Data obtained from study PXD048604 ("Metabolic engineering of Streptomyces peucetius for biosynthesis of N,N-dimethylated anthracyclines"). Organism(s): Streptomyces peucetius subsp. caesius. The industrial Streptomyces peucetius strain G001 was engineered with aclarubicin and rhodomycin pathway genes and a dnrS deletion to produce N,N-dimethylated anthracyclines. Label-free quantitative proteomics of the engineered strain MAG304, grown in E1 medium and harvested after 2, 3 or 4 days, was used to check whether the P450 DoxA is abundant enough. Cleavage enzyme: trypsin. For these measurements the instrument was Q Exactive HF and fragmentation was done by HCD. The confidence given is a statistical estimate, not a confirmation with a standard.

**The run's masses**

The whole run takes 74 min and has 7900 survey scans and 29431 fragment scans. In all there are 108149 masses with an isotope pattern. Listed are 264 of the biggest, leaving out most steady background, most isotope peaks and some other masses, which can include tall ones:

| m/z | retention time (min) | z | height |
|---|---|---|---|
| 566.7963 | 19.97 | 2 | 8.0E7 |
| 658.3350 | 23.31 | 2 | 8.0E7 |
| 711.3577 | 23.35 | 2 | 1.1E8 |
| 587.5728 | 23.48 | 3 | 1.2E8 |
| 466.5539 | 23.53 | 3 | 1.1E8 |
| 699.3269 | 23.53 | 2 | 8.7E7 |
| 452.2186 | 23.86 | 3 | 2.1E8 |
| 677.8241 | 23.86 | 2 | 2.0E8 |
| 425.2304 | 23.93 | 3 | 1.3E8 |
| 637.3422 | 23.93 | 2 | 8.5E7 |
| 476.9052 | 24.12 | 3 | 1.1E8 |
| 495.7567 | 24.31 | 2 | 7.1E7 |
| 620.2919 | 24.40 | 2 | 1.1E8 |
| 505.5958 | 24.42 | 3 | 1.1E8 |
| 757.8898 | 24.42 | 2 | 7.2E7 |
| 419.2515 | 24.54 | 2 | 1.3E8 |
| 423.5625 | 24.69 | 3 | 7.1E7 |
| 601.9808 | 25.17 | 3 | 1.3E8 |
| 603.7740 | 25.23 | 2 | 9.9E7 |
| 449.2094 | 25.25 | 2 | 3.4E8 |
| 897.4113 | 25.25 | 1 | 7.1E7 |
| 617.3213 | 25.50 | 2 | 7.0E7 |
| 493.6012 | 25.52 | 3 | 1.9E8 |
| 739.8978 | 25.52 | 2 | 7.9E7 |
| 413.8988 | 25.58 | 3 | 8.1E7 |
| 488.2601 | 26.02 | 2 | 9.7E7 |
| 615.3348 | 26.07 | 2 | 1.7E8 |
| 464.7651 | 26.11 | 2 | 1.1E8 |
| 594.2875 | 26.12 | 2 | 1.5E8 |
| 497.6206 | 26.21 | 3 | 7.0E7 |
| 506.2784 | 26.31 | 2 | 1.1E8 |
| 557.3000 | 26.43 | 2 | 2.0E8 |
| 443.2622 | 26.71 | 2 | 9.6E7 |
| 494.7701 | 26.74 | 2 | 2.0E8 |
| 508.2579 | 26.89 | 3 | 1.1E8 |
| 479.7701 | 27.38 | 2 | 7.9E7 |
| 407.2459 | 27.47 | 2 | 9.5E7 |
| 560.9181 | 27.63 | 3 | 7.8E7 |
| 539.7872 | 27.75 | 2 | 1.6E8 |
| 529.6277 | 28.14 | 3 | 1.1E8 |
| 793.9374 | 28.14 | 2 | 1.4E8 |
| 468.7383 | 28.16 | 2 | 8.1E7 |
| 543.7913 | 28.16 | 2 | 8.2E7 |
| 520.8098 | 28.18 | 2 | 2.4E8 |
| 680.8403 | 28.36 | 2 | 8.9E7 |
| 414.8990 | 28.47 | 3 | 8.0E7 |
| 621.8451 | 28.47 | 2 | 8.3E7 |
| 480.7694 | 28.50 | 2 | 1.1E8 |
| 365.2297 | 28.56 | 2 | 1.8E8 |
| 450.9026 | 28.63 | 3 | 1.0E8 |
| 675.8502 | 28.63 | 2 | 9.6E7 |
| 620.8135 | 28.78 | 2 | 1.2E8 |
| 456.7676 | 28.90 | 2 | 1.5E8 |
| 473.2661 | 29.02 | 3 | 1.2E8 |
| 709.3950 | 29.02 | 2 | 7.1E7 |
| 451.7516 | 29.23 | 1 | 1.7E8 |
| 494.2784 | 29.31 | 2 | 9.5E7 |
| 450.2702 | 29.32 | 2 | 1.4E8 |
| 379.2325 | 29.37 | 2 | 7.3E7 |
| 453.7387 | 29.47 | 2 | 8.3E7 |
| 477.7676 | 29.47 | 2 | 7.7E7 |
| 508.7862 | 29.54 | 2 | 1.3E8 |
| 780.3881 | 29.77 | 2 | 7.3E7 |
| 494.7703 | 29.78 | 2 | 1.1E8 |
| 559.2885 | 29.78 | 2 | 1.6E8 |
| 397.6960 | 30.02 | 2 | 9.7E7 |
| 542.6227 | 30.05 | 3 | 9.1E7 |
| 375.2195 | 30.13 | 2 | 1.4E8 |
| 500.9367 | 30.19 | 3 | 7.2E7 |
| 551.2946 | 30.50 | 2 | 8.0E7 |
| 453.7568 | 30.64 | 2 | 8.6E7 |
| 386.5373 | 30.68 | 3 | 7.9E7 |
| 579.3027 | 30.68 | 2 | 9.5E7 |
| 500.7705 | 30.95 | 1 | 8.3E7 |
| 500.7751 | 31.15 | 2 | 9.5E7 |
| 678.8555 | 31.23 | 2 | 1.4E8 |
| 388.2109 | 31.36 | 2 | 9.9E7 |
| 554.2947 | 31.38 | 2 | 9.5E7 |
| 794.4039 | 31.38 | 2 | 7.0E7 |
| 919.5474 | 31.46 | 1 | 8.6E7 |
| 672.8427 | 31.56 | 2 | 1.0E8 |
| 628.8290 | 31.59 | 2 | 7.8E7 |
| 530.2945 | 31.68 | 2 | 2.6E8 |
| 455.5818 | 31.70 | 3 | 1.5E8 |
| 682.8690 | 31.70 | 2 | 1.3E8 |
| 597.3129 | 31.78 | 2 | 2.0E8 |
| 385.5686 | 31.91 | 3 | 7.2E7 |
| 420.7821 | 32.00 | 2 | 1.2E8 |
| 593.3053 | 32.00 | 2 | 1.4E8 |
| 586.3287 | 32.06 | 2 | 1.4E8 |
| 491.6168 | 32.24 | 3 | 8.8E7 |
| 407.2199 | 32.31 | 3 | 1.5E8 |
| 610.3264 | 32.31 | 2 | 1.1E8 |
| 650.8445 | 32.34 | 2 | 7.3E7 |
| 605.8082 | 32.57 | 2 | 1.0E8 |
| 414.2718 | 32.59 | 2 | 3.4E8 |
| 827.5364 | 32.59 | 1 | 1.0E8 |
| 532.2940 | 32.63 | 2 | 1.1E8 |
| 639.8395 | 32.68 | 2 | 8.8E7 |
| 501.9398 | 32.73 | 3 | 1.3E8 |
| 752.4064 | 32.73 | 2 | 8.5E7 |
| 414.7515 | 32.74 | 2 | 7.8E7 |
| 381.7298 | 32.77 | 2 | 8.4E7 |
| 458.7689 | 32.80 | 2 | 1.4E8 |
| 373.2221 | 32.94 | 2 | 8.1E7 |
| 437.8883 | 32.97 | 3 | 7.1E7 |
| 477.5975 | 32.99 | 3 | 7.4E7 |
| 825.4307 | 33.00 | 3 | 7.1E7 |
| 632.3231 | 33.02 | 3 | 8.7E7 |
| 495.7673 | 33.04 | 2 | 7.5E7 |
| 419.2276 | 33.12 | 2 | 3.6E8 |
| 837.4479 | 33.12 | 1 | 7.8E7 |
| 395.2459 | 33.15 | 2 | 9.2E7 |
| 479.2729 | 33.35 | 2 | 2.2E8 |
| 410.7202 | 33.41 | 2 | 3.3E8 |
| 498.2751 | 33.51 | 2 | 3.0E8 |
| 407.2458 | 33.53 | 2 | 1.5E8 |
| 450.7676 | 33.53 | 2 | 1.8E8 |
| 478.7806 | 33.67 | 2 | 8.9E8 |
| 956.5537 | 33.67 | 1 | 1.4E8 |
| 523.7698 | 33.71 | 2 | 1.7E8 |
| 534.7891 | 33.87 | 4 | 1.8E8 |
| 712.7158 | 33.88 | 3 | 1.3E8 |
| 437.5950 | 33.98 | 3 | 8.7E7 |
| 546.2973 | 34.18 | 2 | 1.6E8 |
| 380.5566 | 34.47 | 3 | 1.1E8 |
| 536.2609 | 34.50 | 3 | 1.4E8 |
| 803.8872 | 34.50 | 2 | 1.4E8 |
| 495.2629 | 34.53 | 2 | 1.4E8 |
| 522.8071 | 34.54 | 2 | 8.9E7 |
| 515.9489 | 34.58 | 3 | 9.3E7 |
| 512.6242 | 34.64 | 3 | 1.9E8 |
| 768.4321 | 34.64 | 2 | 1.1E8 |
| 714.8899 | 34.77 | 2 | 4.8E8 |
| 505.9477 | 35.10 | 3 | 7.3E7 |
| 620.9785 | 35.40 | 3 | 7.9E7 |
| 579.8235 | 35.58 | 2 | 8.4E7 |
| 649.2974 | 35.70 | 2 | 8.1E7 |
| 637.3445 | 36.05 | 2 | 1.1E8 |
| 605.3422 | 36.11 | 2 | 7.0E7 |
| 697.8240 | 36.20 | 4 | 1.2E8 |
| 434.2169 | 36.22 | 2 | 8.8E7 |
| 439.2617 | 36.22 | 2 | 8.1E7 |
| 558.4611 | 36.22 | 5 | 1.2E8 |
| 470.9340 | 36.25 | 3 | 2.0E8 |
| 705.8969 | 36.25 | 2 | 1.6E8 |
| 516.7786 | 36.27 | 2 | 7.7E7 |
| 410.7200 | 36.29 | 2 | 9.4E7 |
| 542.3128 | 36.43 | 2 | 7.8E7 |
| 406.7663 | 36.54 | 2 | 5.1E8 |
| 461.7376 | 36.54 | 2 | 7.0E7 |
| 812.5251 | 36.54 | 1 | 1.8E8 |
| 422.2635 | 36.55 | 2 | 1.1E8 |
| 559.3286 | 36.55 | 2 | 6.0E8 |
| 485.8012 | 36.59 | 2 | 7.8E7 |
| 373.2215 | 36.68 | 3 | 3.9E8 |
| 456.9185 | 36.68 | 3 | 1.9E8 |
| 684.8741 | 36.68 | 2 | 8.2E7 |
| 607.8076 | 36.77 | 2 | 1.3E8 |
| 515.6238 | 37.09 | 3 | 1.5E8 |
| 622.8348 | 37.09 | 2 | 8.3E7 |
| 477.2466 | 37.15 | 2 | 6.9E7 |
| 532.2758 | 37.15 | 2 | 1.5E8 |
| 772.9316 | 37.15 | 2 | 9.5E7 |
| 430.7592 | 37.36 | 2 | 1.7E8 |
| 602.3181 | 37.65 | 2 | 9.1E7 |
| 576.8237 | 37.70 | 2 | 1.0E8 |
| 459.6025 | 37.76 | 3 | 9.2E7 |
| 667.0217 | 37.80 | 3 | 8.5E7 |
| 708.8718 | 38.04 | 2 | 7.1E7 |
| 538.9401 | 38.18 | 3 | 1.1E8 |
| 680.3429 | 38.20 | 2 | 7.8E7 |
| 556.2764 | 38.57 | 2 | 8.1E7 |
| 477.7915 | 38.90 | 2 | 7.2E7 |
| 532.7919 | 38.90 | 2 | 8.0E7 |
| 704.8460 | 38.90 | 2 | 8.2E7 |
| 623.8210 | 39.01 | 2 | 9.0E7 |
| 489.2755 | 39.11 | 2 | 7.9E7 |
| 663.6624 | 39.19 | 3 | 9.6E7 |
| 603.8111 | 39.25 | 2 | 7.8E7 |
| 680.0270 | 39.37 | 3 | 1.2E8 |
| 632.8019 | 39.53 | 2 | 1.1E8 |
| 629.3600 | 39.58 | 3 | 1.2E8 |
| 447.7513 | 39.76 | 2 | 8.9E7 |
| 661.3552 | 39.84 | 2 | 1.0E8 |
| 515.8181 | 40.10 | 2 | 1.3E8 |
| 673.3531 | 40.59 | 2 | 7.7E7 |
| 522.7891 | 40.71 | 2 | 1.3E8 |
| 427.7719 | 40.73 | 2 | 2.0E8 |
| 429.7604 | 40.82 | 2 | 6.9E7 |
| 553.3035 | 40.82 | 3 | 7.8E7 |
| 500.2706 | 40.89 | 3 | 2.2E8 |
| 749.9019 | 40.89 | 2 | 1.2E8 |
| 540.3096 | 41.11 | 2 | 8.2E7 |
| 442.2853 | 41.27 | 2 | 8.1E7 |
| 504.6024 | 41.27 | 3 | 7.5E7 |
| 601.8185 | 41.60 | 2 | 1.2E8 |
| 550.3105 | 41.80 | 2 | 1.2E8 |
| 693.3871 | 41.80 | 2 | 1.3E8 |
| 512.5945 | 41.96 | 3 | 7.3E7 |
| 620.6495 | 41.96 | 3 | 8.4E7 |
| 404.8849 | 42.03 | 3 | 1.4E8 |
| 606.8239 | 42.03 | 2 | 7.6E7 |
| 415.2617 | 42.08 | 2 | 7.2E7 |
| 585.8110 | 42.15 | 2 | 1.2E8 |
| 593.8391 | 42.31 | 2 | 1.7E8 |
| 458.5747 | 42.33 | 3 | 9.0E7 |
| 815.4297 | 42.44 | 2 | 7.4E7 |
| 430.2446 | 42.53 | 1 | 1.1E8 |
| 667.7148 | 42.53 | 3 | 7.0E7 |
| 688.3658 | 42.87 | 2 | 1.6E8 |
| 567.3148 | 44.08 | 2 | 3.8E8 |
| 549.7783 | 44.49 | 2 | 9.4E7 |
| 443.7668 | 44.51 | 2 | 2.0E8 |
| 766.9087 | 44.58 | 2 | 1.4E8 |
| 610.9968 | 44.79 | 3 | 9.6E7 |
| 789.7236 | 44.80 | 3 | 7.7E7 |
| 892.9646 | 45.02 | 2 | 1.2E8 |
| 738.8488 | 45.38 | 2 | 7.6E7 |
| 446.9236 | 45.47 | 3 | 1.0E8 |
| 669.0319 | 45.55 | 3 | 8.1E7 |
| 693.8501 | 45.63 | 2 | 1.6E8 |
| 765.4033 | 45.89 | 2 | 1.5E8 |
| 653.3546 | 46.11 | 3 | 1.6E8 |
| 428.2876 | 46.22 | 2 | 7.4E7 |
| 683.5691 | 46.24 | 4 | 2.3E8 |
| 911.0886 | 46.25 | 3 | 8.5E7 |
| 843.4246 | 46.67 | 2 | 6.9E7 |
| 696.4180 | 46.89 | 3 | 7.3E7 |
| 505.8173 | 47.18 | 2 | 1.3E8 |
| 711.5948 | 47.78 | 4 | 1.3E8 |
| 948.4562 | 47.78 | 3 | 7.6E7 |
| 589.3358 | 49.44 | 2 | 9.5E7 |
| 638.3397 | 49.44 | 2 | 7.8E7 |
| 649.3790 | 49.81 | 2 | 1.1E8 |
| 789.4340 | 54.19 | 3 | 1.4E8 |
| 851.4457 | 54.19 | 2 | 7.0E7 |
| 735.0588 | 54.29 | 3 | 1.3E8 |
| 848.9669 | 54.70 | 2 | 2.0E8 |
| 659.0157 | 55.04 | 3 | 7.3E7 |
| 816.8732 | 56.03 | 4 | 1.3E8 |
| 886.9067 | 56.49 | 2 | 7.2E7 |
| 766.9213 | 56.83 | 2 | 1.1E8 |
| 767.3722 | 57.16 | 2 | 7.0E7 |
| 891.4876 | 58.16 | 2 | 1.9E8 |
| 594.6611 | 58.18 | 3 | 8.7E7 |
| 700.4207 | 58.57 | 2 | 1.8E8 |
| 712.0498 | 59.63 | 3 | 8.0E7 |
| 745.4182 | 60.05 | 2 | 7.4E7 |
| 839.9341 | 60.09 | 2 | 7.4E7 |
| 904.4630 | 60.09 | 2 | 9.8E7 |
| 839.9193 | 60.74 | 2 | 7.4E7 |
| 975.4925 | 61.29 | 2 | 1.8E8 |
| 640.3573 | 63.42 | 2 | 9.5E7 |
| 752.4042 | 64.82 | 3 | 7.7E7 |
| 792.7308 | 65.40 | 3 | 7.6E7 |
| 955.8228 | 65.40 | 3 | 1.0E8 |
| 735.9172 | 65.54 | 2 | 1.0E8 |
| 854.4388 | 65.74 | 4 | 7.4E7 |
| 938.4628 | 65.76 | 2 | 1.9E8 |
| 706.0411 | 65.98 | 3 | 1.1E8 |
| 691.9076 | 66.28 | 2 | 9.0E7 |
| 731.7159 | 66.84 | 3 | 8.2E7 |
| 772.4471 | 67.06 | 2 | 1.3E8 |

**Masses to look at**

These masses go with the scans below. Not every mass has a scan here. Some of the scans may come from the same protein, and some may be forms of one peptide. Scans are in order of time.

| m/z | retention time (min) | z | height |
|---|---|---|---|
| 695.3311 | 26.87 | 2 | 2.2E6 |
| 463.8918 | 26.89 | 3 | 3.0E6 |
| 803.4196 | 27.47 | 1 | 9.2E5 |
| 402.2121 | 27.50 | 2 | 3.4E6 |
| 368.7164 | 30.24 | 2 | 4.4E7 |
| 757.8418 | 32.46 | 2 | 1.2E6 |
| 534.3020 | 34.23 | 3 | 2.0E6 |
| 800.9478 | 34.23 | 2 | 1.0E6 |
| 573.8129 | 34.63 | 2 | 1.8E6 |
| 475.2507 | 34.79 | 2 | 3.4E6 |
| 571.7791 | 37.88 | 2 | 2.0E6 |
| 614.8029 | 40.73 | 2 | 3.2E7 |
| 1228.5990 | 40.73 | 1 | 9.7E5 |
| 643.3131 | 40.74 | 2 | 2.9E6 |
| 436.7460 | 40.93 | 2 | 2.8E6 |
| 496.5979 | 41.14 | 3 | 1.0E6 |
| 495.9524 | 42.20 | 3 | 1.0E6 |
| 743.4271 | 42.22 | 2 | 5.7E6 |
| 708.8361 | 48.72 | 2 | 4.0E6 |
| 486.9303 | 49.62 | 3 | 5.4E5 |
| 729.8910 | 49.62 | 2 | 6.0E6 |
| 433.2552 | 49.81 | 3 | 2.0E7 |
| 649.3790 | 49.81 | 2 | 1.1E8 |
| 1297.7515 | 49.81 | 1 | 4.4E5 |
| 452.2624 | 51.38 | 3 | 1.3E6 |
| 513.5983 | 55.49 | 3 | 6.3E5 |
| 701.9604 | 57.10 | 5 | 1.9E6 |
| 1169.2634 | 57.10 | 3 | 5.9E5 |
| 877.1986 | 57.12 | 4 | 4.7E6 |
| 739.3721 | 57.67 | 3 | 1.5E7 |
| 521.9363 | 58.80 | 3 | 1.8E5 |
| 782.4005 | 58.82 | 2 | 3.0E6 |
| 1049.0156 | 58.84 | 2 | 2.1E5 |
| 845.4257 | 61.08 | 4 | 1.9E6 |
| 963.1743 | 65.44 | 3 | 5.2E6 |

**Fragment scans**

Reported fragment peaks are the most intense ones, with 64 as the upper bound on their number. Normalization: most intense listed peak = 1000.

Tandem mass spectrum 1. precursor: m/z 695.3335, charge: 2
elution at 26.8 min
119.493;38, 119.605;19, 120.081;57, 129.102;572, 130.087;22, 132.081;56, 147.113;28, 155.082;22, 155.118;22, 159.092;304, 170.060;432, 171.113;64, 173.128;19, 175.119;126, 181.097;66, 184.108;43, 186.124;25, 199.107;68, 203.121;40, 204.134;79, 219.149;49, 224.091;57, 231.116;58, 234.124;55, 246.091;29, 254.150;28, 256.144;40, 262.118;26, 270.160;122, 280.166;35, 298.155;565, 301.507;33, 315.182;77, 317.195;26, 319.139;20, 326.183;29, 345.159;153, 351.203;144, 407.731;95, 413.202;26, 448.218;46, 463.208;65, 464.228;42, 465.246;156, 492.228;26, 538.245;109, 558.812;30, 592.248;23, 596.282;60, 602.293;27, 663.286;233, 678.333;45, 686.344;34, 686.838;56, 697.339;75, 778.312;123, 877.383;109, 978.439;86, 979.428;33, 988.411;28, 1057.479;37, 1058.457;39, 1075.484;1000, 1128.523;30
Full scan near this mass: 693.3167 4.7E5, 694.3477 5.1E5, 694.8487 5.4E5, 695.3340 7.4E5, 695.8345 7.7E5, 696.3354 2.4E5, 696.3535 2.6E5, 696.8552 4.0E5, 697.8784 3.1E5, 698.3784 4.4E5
Proposed peptides:
1) WKPTVDAEQC[Carbamidomethyl]R (99%)
Annotated peaks:
159.092 → immonium W
171.113 → int. PT-CO
175.119 → y1
181.097 → int. PT-H2O
199.107 → int. PT
298.155 → b2-NH3
315.182 → b2
413.202 → int. PTVD
463.208 → y3
464.228 → b8(2+)
538.245 → y9(2+)
592.248 → y4
602.293 → y10(2+)
663.286 → y5
778.312 → y6
877.383 → y7
978.439 → y8
1057.479 → y9-H2O
1058.457 → y9-NH3
1075.484 → y9

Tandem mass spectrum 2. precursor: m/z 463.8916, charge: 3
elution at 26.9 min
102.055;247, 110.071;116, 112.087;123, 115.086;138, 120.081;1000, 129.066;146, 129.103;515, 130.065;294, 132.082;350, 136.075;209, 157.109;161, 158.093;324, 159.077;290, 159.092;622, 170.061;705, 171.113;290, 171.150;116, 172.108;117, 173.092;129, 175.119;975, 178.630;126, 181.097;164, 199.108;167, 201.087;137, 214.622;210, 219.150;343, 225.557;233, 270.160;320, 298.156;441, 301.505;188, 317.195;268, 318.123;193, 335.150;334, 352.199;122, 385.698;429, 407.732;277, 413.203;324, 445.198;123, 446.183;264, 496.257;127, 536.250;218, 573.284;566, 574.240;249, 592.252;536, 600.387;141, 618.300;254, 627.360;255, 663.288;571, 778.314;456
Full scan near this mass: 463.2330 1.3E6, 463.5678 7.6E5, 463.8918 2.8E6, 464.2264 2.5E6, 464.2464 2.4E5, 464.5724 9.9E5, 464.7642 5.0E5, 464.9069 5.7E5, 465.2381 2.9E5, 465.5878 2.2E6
The same neutral mass as scan 1, in a different charge state and at about the same time. The peaks in common include scan 1's y1, y4, y5 and y6.
Proposed peptides:
1) WKPTVDAEQC[Carbamidomethyl]R (99%)
Annotated peaks:
102.055 → immonium E
112.087 → immonium R-NH3
157.109 → y1-H2O
158.093 → b2(2+)
159.092 → immonium W
175.119 → y1
298.156 → b2-NH3
318.123 → y2-NH3
335.150 → y2
413.203 → int. PTVD
445.198 → y3-H2O
446.183 → y3-NH3
496.257 → b4-NH3
574.240 → y4-H2O
592.252 → y4
663.288 → y5
778.314 → y6

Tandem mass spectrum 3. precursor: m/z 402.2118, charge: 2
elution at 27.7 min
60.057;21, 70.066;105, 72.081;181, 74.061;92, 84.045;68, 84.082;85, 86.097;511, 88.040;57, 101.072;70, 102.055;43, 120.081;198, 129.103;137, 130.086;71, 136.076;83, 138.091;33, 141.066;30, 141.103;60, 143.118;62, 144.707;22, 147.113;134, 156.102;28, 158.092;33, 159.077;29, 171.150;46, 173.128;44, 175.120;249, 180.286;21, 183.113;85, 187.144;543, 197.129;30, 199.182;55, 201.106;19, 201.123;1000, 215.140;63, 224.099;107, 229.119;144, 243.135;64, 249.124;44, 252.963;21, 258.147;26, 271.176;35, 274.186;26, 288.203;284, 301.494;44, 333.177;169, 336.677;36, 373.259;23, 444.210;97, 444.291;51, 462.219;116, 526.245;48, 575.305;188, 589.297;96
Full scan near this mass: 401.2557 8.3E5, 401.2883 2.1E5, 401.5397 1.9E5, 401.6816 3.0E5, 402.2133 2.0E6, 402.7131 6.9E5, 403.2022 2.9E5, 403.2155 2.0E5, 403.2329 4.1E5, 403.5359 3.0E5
Proposed peptides:
1) DLLEGEK (90%)
Annotated peaks:
84.045 → immonium E-H2O
84.082 → immonium K-NH3
86.097 → immonium L/I
88.040 → a1
102.055 → immonium E
129.103 → y1-H2O
130.086 → y1-NH3
147.113 → y1
201.123 → a2
215.140 → int. LE-CO
229.119 → b2
243.135 → int. LE
258.147 → y2-H2O
333.177 → y3
444.210 → y4-H2O
462.219 → y4
575.305 → y5

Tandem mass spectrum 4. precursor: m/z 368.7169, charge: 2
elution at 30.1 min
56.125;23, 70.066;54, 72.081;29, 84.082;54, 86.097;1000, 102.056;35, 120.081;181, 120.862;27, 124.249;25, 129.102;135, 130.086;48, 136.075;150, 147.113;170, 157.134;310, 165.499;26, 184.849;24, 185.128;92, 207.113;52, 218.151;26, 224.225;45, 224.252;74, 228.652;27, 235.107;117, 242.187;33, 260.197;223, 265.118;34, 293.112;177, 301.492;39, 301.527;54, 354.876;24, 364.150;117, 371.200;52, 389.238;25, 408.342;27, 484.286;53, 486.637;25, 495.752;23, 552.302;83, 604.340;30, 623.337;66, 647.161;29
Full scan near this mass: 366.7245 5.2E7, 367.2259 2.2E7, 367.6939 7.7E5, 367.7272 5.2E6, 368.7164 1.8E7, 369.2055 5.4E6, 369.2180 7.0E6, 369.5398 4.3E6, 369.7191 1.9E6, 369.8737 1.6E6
Proposed peptides: no confident match

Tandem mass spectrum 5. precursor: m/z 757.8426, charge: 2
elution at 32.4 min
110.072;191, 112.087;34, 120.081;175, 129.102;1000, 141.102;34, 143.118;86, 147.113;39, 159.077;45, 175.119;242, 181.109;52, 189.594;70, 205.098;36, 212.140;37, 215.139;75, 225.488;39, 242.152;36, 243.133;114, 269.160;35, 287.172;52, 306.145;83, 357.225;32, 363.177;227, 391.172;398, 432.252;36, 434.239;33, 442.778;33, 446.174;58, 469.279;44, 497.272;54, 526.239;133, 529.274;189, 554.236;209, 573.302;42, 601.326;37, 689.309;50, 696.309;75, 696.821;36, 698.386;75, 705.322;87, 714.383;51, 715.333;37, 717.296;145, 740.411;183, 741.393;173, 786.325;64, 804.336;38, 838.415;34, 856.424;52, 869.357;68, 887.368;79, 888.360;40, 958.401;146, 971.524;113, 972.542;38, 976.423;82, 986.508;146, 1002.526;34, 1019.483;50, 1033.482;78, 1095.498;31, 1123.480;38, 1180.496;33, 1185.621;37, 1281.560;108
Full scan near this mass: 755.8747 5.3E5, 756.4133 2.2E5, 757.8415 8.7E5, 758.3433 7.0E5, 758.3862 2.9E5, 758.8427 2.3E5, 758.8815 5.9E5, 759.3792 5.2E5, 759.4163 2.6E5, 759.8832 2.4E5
Proposed peptides: unassigned

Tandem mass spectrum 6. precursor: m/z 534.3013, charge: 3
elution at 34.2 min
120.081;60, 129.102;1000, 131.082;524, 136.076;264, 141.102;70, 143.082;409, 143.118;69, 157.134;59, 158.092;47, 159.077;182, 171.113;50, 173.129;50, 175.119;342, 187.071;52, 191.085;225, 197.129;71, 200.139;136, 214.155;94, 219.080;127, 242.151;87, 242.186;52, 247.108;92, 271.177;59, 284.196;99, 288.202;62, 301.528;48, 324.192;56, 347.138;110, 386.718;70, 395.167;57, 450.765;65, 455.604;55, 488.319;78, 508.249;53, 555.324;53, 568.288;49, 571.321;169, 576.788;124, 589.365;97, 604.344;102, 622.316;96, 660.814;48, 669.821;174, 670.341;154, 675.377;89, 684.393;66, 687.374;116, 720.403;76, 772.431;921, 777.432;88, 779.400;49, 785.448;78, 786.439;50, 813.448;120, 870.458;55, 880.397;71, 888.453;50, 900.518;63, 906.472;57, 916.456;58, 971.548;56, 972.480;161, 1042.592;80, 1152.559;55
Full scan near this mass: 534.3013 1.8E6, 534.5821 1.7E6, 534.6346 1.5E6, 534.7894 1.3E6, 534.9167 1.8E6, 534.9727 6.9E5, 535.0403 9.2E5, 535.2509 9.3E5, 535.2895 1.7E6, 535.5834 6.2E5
Proposed peptides:
1) SMQLVAAKPAGASTLR (99%)
Annotated peaks:
158.092 → y1-NH3
175.119 → y1
191.085 → a2
219.080 → b2
242.151 → int. VAA
271.177 → y2-NH3
284.196 → int. LVA
288.202 → y2
347.138 → b3
386.718 → y8(2+)
450.765 → y9(2+)
604.344 → y6
675.377 → y7
772.431 → y8
900.518 → y9
971.548 → y10
1042.592 → y11

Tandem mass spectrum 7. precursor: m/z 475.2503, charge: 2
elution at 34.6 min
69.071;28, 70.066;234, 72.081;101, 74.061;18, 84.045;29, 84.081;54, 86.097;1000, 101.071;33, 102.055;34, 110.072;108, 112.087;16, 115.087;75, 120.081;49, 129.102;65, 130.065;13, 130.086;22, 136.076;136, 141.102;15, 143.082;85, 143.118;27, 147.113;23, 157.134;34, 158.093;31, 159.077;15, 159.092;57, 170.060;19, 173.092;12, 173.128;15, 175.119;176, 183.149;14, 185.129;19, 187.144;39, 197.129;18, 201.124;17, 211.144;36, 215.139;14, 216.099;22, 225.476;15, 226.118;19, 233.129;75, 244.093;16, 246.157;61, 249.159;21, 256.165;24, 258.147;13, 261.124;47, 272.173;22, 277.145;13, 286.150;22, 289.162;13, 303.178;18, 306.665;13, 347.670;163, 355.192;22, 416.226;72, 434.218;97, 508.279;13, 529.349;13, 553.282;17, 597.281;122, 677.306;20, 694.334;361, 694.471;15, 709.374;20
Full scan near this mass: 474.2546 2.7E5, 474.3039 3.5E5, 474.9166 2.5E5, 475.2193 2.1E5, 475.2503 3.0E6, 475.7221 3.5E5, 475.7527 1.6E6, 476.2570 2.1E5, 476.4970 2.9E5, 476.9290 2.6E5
Proposed peptides:
1) AAIPYMQR (99%)
Annotated peaks:
70.066 → immonium P
84.045 → immonium Q-NH3
86.097 → immonium L/I
101.071 → immonium Q
112.087 → immonium R-NH3
115.087 → a2
136.076 → immonium Y
143.082 → b2
157.134 → int. AI-CO
158.093 → y1-NH3
175.119 → y1
183.149 → int. IP-CO
185.129 → int. AI
211.144 → int. IP
233.129 → int. PY-CO
256.165 → b3
261.124 → int. PY
286.150 → y2-NH3
303.178 → y2
347.670 → y5(2+)
434.218 → y3
597.281 → y4
677.306 → y5-NH3
694.334 → y5

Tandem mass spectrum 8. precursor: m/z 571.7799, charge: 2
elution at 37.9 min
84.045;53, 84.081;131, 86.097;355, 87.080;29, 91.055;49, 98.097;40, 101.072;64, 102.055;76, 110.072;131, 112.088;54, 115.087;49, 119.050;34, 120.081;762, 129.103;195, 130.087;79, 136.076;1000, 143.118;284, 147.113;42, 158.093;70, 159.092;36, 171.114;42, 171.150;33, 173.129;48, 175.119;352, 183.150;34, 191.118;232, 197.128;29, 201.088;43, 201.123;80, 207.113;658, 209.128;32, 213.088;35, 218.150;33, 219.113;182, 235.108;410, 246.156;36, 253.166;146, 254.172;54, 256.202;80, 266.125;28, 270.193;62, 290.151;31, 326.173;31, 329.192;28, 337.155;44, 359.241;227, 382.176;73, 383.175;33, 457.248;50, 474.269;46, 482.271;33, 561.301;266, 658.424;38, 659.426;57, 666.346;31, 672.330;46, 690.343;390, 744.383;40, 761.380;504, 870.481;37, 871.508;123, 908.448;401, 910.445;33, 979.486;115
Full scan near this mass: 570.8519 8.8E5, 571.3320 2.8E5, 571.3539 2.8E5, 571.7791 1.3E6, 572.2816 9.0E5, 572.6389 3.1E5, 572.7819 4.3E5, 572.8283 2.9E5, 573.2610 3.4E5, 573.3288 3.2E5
Proposed peptides:
1) YAFAESDLAR (99%)
Annotated peaks:
84.045 → immonium E-H2O
86.097 → immonium L/I
102.055 → immonium E
112.088 → immonium R-NH3
120.081 → immonium F
136.076 → immonium Y
158.093 → y1-NH3
175.119 → y1
191.118 → int. AF-CO
201.088 → int. AE
207.113 → a2
219.113 → int. AF
235.108 → b2
246.156 → y2
290.151 → int. AFA
359.241 → y3
382.176 → b3
474.269 → y4
561.301 → y5
672.330 → y6-H2O
690.343 → y6
761.380 → y7
908.448 → y8
979.486 → y9

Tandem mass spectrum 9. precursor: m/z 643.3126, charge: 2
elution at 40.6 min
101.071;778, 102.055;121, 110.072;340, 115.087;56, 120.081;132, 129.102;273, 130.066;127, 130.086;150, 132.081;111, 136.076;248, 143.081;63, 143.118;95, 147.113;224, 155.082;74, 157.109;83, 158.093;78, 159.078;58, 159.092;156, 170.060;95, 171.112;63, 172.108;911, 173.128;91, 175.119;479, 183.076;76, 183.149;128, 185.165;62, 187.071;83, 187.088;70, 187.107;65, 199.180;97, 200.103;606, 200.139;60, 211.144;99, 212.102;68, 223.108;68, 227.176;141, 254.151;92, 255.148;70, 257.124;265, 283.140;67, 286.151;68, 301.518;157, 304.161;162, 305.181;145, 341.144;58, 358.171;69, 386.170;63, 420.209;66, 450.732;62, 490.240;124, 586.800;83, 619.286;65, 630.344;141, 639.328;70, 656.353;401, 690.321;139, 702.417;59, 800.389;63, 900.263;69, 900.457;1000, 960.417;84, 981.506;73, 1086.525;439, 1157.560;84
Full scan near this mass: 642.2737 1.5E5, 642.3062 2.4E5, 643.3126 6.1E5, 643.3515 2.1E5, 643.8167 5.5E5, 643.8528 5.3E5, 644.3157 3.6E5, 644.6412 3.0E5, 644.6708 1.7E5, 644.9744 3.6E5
Proposed peptides:
1) [Carbamidomethyl]-AAGEPLAEWER (80%)
Annotated peaks:
101.071 → a1
102.055 → immonium E
157.109 → y1-H2O
158.093 → y1-NH3
159.078 → int. GE-CO
159.092 → immonium W
172.108 → a2
175.119 → y1
183.149 → int. PL-CO
187.071 → int. GE
200.103 → b2
211.144 → int. PL
257.124 → b3
286.151 → y2-H2O
304.161 → y2
358.171 → a4
386.170 → b4
450.732 → y7(2+)
490.240 → y3
619.286 → y4
690.321 → y5
900.457 → y7
1086.525 → y9
1157.560 → y10

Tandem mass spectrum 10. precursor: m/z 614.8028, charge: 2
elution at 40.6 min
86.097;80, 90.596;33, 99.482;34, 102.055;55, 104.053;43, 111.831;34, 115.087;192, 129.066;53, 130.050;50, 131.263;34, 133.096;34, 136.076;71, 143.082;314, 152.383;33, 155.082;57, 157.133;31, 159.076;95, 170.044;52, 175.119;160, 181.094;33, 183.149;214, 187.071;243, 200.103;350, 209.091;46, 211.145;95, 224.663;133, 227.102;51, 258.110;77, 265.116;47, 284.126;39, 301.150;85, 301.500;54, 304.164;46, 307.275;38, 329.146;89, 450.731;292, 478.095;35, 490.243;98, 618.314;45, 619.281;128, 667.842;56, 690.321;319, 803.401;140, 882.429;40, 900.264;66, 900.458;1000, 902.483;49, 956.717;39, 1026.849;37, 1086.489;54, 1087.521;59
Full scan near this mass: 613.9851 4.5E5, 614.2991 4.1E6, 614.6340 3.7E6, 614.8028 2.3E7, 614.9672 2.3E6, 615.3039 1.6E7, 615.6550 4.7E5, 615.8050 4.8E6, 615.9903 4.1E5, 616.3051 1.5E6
Proposed peptides:
1) AAGEPLAEWER (99%)
Annotated peaks:
86.097 → immonium L/I
102.055 → immonium E
115.087 → a2
129.066 → int. AG
143.082 → b2
159.076 → int. GE-CO
175.119 → y1
183.149 → int. PL-CO
187.071 → int. GE
200.103 → b3
209.091 → int. EP-H2O
211.145 → int. PL
227.102 → int. EP
258.110 → int. AGE
284.126 → int. GEP
301.150 → a4
304.164 → y2
329.146 → b4
450.731 → y7(2+)
490.243 → y3
619.281 → y4
690.321 → y5
803.401 → y6
900.458 → y7

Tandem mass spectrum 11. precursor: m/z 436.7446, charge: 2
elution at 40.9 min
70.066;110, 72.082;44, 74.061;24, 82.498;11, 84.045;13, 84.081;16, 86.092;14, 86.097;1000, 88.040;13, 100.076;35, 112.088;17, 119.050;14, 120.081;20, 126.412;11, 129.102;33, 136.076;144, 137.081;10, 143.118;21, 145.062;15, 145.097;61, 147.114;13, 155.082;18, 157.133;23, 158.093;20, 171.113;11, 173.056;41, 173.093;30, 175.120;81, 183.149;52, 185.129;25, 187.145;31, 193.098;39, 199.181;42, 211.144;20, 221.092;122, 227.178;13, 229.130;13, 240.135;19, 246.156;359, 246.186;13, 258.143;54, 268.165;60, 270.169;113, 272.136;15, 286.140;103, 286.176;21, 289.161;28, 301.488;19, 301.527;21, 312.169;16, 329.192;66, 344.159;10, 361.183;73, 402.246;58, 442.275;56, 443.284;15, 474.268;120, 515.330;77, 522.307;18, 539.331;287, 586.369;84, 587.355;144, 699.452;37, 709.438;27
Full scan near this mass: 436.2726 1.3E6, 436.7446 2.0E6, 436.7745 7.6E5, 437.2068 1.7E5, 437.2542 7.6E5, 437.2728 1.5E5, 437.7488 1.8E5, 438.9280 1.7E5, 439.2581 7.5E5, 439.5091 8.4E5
Proposed peptides:
1) DGLLLDAR (85%)
Annotated peaks:
86.097 → immonium L/I
88.040 → a1
112.088 → immonium R-NH3
143.118 → int. GL-CO
145.062 → a2
158.093 → y1-NH3
171.113 → int. GL
173.056 → b2
175.120 → y1
199.181 → int. LL-CO
227.178 → int. LL
229.130 → y2-NH3
246.156 → y2
258.143 → a3
286.140 → b3
344.159 → y3-NH3
361.183 → y3
474.268 → y4
587.355 → y5
Apparently also in the isolation window: ATLALLNR (2+), giving b2 173.093, b3 286.176, y2 289.161, y3 402.246, y4 515.330, y5 586.369, y6 699.452

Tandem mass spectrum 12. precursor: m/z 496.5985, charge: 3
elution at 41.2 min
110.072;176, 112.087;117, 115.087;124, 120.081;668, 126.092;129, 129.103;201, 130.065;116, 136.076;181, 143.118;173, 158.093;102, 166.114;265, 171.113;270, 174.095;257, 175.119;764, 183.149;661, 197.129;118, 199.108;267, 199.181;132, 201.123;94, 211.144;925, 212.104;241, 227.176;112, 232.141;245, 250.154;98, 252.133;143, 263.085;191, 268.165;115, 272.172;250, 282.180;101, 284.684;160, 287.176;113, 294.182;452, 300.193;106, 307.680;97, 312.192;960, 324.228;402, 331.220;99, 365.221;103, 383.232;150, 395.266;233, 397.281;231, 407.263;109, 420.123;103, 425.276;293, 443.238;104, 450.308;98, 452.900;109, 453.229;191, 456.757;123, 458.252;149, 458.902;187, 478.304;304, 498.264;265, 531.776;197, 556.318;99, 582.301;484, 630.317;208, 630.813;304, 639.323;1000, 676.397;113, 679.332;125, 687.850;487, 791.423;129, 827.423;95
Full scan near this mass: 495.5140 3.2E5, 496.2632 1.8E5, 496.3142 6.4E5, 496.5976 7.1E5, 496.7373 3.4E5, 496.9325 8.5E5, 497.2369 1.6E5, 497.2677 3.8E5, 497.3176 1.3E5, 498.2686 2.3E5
Proposed peptides:
1) LPNTAFTERPWR (99%)
Annotated peaks:
112.087 → immonium R-NH3
120.081 → immonium F
158.093 → y1-NH3
175.119 → y1
183.149 → a2
211.144 → b2
212.104 → int. PN
307.680 → y4(2+)
458.252 → y3
458.902 → y11(3+)
531.776 → y8(2+)
582.301 → y9(2+)
630.317 → y10-H2O(2+)
630.813 → y10-NH3(2+)
639.323 → y10(2+)
679.332 → y11-NH3(2+)
687.850 → y11(2+)
827.423 → y6-NH3

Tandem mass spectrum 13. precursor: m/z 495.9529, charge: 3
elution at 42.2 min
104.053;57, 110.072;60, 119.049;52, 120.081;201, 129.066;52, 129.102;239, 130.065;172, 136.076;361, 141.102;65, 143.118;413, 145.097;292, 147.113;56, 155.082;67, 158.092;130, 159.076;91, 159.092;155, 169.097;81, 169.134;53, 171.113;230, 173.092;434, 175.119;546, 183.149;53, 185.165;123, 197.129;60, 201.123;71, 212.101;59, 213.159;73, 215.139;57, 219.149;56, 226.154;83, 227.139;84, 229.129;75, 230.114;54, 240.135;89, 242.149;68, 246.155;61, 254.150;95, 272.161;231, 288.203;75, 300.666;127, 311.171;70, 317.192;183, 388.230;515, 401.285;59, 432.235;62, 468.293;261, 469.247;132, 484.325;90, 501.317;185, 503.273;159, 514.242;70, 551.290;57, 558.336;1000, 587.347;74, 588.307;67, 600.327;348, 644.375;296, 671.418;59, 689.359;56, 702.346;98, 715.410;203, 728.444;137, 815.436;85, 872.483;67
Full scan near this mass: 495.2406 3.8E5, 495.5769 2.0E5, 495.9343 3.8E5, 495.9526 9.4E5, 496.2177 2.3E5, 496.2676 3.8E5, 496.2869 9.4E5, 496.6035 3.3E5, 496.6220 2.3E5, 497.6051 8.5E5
Proposed peptides:
1) TAVITGAGSGIGLAAAR (99%)
Annotated peaks:
129.066 → int. GA
143.118 → int. AV-CO
145.097 → a2
155.082 → b2-H2O
158.092 → y1-NH3
159.076 → int. TG
171.113 → int. AV
173.092 → b2
175.119 → y1
185.165 → int. VI-CO
197.129 → int. IT-H2O
212.101 → int. TGA-H2O
213.159 → int. VI
215.139 → int. IT
229.129 → y2-NH3
230.114 → int. TGA
242.149 → int. GLA
246.155 → y2
254.150 → b3-H2O
272.161 → b3
317.192 → y3
388.230 → y4
501.317 → y5
558.336 → y6
671.418 → y7
728.444 → y8
815.436 → b10
872.483 → y10

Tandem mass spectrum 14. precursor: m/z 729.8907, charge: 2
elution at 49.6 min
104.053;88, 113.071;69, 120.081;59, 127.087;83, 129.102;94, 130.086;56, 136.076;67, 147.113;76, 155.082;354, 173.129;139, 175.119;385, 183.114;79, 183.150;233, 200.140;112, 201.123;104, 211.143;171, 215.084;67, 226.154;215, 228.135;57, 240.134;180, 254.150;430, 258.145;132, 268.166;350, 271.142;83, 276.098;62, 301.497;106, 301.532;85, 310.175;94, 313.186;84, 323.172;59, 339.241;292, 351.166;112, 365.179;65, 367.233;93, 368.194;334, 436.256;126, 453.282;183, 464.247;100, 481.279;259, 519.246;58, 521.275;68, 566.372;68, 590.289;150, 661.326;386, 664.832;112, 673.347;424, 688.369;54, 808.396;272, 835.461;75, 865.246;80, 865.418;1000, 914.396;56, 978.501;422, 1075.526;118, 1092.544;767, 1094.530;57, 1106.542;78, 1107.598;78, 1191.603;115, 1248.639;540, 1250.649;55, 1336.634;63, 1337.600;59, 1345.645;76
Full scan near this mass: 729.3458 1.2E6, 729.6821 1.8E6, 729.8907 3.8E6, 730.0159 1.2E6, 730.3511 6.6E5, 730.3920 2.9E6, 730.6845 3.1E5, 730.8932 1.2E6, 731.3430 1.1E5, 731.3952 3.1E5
Proposed peptides:
1) LPGVNLGFAAQTDR (99%)
Annotated peaks:
120.081 → immonium F
127.087 → int. PG-CO
155.082 → int. PG
175.119 → y1
183.150 → a2
200.140 → int. NL-CO
211.143 → b2
228.135 → int. NL
254.150 → int. PGV
268.166 → b3
271.142 → int. GVN
339.241 → a4
367.233 → b4
368.194 → int. PGVN
453.282 → a5
464.247 → b5-NH3
481.279 → b5
590.289 → y5
661.326 → y6
664.832 → y13-NH3(2+)
673.347 → y13(2+)
808.396 → y7
865.418 → y8
978.501 → y9
1075.526 → y10-NH3
1092.544 → y10
1191.603 → y11
1248.639 → y12

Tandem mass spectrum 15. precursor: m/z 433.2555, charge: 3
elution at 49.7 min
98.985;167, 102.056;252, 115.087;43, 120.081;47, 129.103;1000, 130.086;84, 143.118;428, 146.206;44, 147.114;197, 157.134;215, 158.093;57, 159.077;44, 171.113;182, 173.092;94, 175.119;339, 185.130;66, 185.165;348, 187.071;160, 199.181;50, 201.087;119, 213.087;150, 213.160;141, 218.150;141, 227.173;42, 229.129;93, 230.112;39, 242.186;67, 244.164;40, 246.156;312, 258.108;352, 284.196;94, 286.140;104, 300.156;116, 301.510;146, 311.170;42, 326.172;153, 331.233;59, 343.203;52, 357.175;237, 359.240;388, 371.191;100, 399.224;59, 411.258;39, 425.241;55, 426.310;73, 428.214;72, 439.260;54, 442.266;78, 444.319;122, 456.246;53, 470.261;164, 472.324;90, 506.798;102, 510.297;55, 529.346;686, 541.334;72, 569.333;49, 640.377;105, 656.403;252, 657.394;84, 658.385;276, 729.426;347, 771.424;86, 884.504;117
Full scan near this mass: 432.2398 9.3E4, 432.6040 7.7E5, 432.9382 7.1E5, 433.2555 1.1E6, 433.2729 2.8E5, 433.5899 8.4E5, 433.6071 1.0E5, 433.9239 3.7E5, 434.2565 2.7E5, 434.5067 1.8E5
Proposed peptides:
1) VIADAVAEGLIAR (99%)
Annotated peaks:
102.056 → immonium E
158.093 → y1-NH3
175.119 → y1
185.165 → a2
213.160 → b2
229.129 → y2-NH3
246.156 → y2
258.108 → int. ADA
284.196 → b3
286.140 → int. DAV
300.156 → int. IAD
357.175 → int. ADAV
359.240 → y3
371.191 → int. IADA
399.224 → b4
442.266 → a5
470.261 → b5
472.324 → y4
529.346 → y5
541.334 → a6
569.333 → b6
658.385 → y6
729.426 → y7
Apparently also in the isolation window: VALKLDPDLLAK (3+), giving y1 147.114, b2 171.113, y2 218.150, y3 331.233, y4 444.319, y7 771.424, y8 884.504

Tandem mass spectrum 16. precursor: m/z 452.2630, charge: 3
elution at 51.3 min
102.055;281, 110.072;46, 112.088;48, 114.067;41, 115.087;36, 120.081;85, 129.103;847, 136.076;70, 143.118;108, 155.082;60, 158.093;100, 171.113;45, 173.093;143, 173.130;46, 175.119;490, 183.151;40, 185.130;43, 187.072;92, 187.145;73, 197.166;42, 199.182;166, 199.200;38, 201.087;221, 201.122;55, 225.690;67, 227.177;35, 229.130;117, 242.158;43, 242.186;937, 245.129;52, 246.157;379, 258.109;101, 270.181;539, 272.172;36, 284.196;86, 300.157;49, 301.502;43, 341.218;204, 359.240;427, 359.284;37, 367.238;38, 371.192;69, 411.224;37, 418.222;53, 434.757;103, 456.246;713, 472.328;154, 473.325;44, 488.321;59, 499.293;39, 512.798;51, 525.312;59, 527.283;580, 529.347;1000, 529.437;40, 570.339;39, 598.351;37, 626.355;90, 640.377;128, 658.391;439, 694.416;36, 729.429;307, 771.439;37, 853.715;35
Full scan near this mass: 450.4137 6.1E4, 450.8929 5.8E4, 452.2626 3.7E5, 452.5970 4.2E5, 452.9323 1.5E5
Against scan 15, the neutral mass is about 57.02 Da heavier. Recurring here: scan 15's y1, y2, y3, y4, y5, y6 and y7. Shifted by that mass: scan 15's b2 to 270.181, b3 to 341.218, b4 to 456.246, b5 to 527.283, b6 to 626.355.
Proposed peptides:
1) [Carbamidomethyl]-VIADAVAEGLIAR (75%)
Annotated peaks:
102.055 → immonium E
112.088 → immonium R-NH3
129.103 → a1
143.118 → int. AV-CO
158.093 → y1-NH3
171.113 → int. AV
173.093 → int. AE-CO
175.119 → y1
185.130 → int. IA
187.072 → int. AD
199.182 → int. LI-CO
201.087 → int. AE
227.177 → int. LI
229.130 → y2-NH3
242.186 → a2
246.157 → y2
258.109 → int. ADA
270.181 → b2
284.196 → int. GLI
300.157 → int. IAD
341.218 → b3
359.240 → y3
371.192 → int. IADA
456.246 → b4
472.328 → y4
527.283 → b5
529.347 → y5
626.355 → b6
640.377 → y6-H2O
658.391 → y6
729.429 → y7

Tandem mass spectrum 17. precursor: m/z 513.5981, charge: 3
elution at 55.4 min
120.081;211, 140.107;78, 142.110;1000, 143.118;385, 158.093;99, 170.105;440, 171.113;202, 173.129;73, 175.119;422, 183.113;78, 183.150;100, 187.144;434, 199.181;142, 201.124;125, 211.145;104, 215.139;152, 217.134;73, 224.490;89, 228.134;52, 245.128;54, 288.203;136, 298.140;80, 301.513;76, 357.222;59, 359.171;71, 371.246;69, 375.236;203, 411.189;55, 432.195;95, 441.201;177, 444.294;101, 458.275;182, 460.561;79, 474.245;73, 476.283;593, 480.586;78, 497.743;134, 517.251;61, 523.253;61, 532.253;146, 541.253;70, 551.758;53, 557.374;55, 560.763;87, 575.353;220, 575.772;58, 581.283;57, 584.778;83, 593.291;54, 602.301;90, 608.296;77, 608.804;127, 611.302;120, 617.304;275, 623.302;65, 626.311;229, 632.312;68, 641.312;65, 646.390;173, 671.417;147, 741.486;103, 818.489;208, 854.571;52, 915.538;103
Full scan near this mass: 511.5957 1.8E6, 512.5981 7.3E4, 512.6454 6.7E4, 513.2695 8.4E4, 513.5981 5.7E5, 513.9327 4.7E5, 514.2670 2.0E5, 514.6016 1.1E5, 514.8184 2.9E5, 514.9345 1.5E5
Proposed peptides: no peptide assigned

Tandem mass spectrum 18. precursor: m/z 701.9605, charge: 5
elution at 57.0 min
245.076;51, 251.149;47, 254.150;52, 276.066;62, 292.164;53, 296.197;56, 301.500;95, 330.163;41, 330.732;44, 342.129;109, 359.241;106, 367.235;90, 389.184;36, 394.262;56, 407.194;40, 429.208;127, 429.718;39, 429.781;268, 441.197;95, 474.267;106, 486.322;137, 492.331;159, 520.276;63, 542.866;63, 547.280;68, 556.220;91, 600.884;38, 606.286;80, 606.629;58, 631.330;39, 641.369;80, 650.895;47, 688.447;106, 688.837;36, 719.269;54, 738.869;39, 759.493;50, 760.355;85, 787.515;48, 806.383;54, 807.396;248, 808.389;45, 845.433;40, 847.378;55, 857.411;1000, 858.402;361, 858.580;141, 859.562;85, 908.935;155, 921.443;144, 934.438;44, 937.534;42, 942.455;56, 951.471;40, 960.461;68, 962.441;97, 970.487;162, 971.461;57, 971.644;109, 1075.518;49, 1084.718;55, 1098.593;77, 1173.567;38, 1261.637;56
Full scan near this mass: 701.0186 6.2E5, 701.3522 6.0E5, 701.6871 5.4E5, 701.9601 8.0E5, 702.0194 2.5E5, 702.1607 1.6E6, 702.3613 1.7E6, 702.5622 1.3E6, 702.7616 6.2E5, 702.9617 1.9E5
Proposed peptides:
1) KLHIPVVAILDTNC[Carbamidomethyl]DPDEVDYKIPGNDDAIR (99%)
Annotated peaks:
245.076 → int. DE
251.149 → int. LH
276.066 → int. C[Carbamidomethyl]D
292.164 → int. YK
296.197 → int. PVV
330.163 → int. LDT
342.129 → int. PDE
359.241 → y3
367.235 → int. PVVA
394.262 → b7(2+)
407.194 → int. DYK
429.208 → y8(2+)
429.781 → b8(2+)
441.197 → int. PDEV
474.267 → y4
486.322 → b9(2+)
492.331 → b4
520.276 → int. DYKI
542.866 → b10(2+)
556.220 → int. PDEVD
606.286 → y16(3+)
631.330 → y11(2+)
650.895 → b12(2+)
688.447 → b6
688.837 → y12(2+)
760.355 → y7
787.515 → b7
857.411 → y8
908.935 → y16(2+)
970.487 → y9
971.644 → b9
1084.718 → b10
1098.593 → y10
1261.637 → y11

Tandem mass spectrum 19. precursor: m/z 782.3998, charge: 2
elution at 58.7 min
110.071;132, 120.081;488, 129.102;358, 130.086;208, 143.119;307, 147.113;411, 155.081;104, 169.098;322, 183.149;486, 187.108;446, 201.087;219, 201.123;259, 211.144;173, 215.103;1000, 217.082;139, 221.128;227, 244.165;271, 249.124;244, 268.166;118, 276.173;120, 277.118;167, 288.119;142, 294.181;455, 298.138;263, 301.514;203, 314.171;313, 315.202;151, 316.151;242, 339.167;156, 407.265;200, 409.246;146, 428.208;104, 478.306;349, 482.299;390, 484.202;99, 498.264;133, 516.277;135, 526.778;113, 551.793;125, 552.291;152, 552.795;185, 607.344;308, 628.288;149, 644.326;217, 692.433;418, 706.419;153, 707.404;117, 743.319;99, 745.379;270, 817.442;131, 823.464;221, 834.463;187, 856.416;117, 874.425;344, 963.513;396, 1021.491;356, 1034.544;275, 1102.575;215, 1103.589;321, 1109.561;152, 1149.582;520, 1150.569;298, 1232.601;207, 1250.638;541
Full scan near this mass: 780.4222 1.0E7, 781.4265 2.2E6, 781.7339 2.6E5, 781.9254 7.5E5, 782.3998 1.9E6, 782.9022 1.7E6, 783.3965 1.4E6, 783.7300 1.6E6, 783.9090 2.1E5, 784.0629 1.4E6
Proposed peptides:
1) VDVTDAEQVEALFK (99%)
Annotated peaks:
120.081 → immonium F
129.102 → y1-H2O
130.086 → y1-NH3
147.113 → y1
187.108 → a2
201.087 → int. AE
201.123 → int. VT
215.103 → b2
217.082 → int. TD
276.173 → y2-H2O
288.119 → int. TDA
294.181 → y2
298.138 → int. DVT-H2O
314.171 → b3
316.151 → int. DVT
407.265 → y3
478.306 → y4
607.344 → y5
706.419 → y6
817.442 → y7-NH3
834.463 → y7
963.513 → y8
1034.544 → y9
1149.582 → y10
1250.638 → y11

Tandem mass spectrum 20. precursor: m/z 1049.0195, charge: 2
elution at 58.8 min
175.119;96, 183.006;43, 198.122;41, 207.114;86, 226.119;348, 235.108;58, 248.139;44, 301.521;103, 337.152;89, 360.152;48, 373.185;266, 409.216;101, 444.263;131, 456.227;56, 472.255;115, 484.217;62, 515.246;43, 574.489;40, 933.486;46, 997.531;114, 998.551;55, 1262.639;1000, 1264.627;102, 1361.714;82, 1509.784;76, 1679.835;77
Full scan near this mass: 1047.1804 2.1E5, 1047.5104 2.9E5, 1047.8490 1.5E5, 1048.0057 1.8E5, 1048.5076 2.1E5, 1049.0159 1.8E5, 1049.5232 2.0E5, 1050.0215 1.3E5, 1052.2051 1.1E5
Proposed peptides:
1) AYEPQFVPGLLQTEDYAR (90%)
Annotated peaks:
175.119 → y1
198.122 → int. PQ-CO
207.114 → a2
226.119 → int. PQ
235.108 → b2
373.185 → int. PQF
409.216 → y3
472.255 → int. PQFV
1262.639 → y11
1361.714 → y12

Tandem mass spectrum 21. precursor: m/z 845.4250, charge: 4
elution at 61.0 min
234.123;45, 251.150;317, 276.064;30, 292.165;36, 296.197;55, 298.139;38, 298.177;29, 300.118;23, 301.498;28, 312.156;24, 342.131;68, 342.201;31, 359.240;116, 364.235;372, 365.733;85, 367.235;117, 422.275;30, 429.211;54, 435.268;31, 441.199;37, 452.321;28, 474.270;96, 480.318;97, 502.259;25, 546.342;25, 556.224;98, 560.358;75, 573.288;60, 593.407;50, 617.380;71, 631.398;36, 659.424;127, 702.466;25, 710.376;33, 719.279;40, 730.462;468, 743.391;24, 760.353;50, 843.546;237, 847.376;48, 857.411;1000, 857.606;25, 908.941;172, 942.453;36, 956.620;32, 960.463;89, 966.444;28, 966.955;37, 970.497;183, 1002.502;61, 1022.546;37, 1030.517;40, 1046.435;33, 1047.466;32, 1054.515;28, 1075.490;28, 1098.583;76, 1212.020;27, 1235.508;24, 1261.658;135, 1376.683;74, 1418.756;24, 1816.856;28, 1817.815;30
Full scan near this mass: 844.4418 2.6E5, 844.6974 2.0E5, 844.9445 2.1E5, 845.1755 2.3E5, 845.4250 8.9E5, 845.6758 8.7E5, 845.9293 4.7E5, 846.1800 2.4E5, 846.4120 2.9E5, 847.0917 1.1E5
Proposed peptides:
1) LHIPVVAILDTNC[Carbamidomethyl]DPDEVDYKIPGNDDAIR as its M+1 isotope (85%)
2) LHIPVVAILDTN[Deamidated]C[Carbamidomethyl]DPDEVDYKIPGNDDAIR (10%)
Either deamidation, or the instrument picked a heavier isotope.
Annotated peaks, taking the likeliest candidate:
251.150 → b2
276.064 → int. C[Carbamidomethyl]D
292.165 → int. YK
296.197 → int. PVV
342.131 → int. PDE
342.201 → int. ILD
359.240 → y3
364.235 → b3
365.733 → b7(2+)
367.235 → int. PVVA
422.275 → b8(2+)
429.211 → y8(2+)
441.199 → int. PDEV
474.270 → y4
480.318 → int. PVVAI
556.224 → int. PDEVD
560.358 → b5
593.407 → int. PVVAIL
659.424 → b6
702.466 → a7
730.462 → b7
760.353 → y7
843.546 → b8
857.411 → y8
908.941 → y16(2+)
956.620 → b9
966.444 → y17(2+)
966.955 → y17(2+)+i
970.497 → y9
1098.583 → y10
1261.658 → y11
1376.683 → y12
1816.856 → y16

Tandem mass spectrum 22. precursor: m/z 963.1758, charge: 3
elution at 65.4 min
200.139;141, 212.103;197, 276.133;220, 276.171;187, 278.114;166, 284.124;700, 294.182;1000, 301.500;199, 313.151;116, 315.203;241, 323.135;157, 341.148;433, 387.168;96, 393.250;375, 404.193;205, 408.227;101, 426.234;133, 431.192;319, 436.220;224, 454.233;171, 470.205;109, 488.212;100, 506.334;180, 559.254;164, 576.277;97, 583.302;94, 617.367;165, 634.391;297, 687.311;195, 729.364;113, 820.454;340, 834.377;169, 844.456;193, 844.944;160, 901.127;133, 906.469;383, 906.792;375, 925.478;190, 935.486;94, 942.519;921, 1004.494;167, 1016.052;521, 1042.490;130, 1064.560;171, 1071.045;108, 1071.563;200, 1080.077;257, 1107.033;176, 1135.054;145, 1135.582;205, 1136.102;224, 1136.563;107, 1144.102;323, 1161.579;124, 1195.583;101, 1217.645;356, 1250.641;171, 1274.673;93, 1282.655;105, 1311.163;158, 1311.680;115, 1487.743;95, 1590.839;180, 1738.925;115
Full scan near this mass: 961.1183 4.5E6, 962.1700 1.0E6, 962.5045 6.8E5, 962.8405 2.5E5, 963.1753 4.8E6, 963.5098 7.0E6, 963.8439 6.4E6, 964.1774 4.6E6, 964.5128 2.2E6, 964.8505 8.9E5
Proposed peptides:
1) IGPGEFQQFPVSLGRLPEDADQLVFK (99%)
Annotated peaks:
212.103 → int. GPG
276.133 → int. FQ
276.171 → y2-H2O
284.124 → int. PGE
294.182 → y2
341.148 → int. GPGE
393.250 → y3
404.193 → int. FQQ
426.234 → a5
431.192 → int. PGEF
436.220 → b5-H2O
454.233 → b5
506.334 → y4
559.254 → int. PGEFQ
617.367 → y5-NH3
634.391 → y5
687.311 → int. PGEFQQ
729.364 → b7
820.454 → y7
844.456 → y15(2+)
906.469 → y24(3+)
925.478 → y25(3+)
935.486 → y8
942.519 → y17(2+)
1004.494 → b9
1016.052 → y18(2+)
1071.563 → y19-NH3(2+)
1080.077 → y19(2+)
1135.582 → y20-NH3(2+)
1144.102 → y20(2+)
1161.579 → y10
1217.645 → y21(2+)
1274.673 → y11

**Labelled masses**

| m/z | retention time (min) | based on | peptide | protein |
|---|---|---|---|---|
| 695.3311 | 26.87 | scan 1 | WKPTVDAEQC[Carbamidomethyl]R | - |
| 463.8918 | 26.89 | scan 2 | WKPTVDAEQC[Carbamidomethyl]R | - |
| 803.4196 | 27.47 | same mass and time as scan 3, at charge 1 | DLLEGEK | rpsB |
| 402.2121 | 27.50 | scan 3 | DLLEGEK | rpsB |
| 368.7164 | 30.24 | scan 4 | unknown | - |
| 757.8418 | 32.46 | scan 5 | unknown | - |
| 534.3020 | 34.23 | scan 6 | SMQLVAAKPAGASTLR | - |
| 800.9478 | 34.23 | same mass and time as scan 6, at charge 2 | SMQLVAAKPAGASTLR | - |
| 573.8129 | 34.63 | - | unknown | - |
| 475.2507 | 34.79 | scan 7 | AAIPYMQR | 3-oxoacyl-ACP reductase (A0ABY6I2Y5) |
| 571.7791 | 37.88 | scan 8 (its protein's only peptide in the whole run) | YAFAESDLAR | LCP family protein (A0ABY6I645) (rests on one peptide) |
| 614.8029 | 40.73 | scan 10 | AAGEPLAEWER | rpsB |
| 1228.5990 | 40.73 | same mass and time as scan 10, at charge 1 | AAGEPLAEWER | rpsB |
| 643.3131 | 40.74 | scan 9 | [Carbamidomethyl]-AAGEPLAEWER (uncertain) | rpsB, if the peptide is right |
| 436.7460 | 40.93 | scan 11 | DGLLLDAR | - |
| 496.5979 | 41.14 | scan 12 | LPNTAFTERPWR | - |
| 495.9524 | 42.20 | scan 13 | TAVITGAGSGIGLAAAR | 3-oxoacyl-ACP reductase (A0ABY6I2Y5) |
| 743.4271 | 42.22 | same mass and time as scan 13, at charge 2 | TAVITGAGSGIGLAAAR | 3-oxoacyl-ACP reductase (A0ABY6I2Y5) |
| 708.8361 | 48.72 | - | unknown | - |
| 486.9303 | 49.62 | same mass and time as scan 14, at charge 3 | LPGVNLGFAAQTDR | - |
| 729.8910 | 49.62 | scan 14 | LPGVNLGFAAQTDR | - |
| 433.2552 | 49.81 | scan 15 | VIADAVAEGLIAR | rpsB |
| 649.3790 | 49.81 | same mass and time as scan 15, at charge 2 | VIADAVAEGLIAR | rpsB |
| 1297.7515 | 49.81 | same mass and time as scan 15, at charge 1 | VIADAVAEGLIAR | rpsB |
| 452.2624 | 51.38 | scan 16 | [Carbamidomethyl]-VIADAVAEGLIAR (uncertain) | rpsB, if the peptide is right |
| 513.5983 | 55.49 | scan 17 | unknown | - |
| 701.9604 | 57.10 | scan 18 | KLHIPVVAILDTNC[Carbamidomethyl]DPDEVDYKIPGNDDAIR | rpsB |
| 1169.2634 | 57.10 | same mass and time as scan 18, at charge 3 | KLHIPVVAILDTNC[Carbamidomethyl]DPDEVDYKIPGNDDAIR | rpsB |
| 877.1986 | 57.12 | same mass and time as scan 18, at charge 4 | KLHIPVVAILDTNC[Carbamidomethyl]DPDEVDYKIPGNDDAIR | rpsB |
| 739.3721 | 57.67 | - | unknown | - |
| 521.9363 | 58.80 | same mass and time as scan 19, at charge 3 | VDVTDAEQVEALFK | 3-oxoacyl-ACP reductase (A0ABY6I2Y5) |
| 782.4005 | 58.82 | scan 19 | VDVTDAEQVEALFK | 3-oxoacyl-ACP reductase (A0ABY6I2Y5) |
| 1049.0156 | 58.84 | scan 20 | AYEPQFVPGLLQTEDYAR | - |
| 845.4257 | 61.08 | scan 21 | LHIPVVAILDTNC[Carbamidomethyl]DPDEVDYKIPGNDDAIR as its M+1 isotope | rpsB |
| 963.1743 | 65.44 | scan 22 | IGPGEFQQFPVSLGRLPEDADQLVFK | - |

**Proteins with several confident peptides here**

- Scans 3, 10, 15, 18 and 21: 5 peptides of Small ribosomal subunit protein uS2 (rpsB, A0ABY6ICF2). These scans cover residues 179-209, 217-229 and 243-260 of its 300 residues. Scans 9 and 16 may belong here too.
- Scans 7, 13 and 19: 3 peptides of 3-oxoacyl-ACP reductase (OGH68_06720, A0ABY6I2Y5). These scans cover residues 14-30, 63-76 and 127-134 of its 260 residues.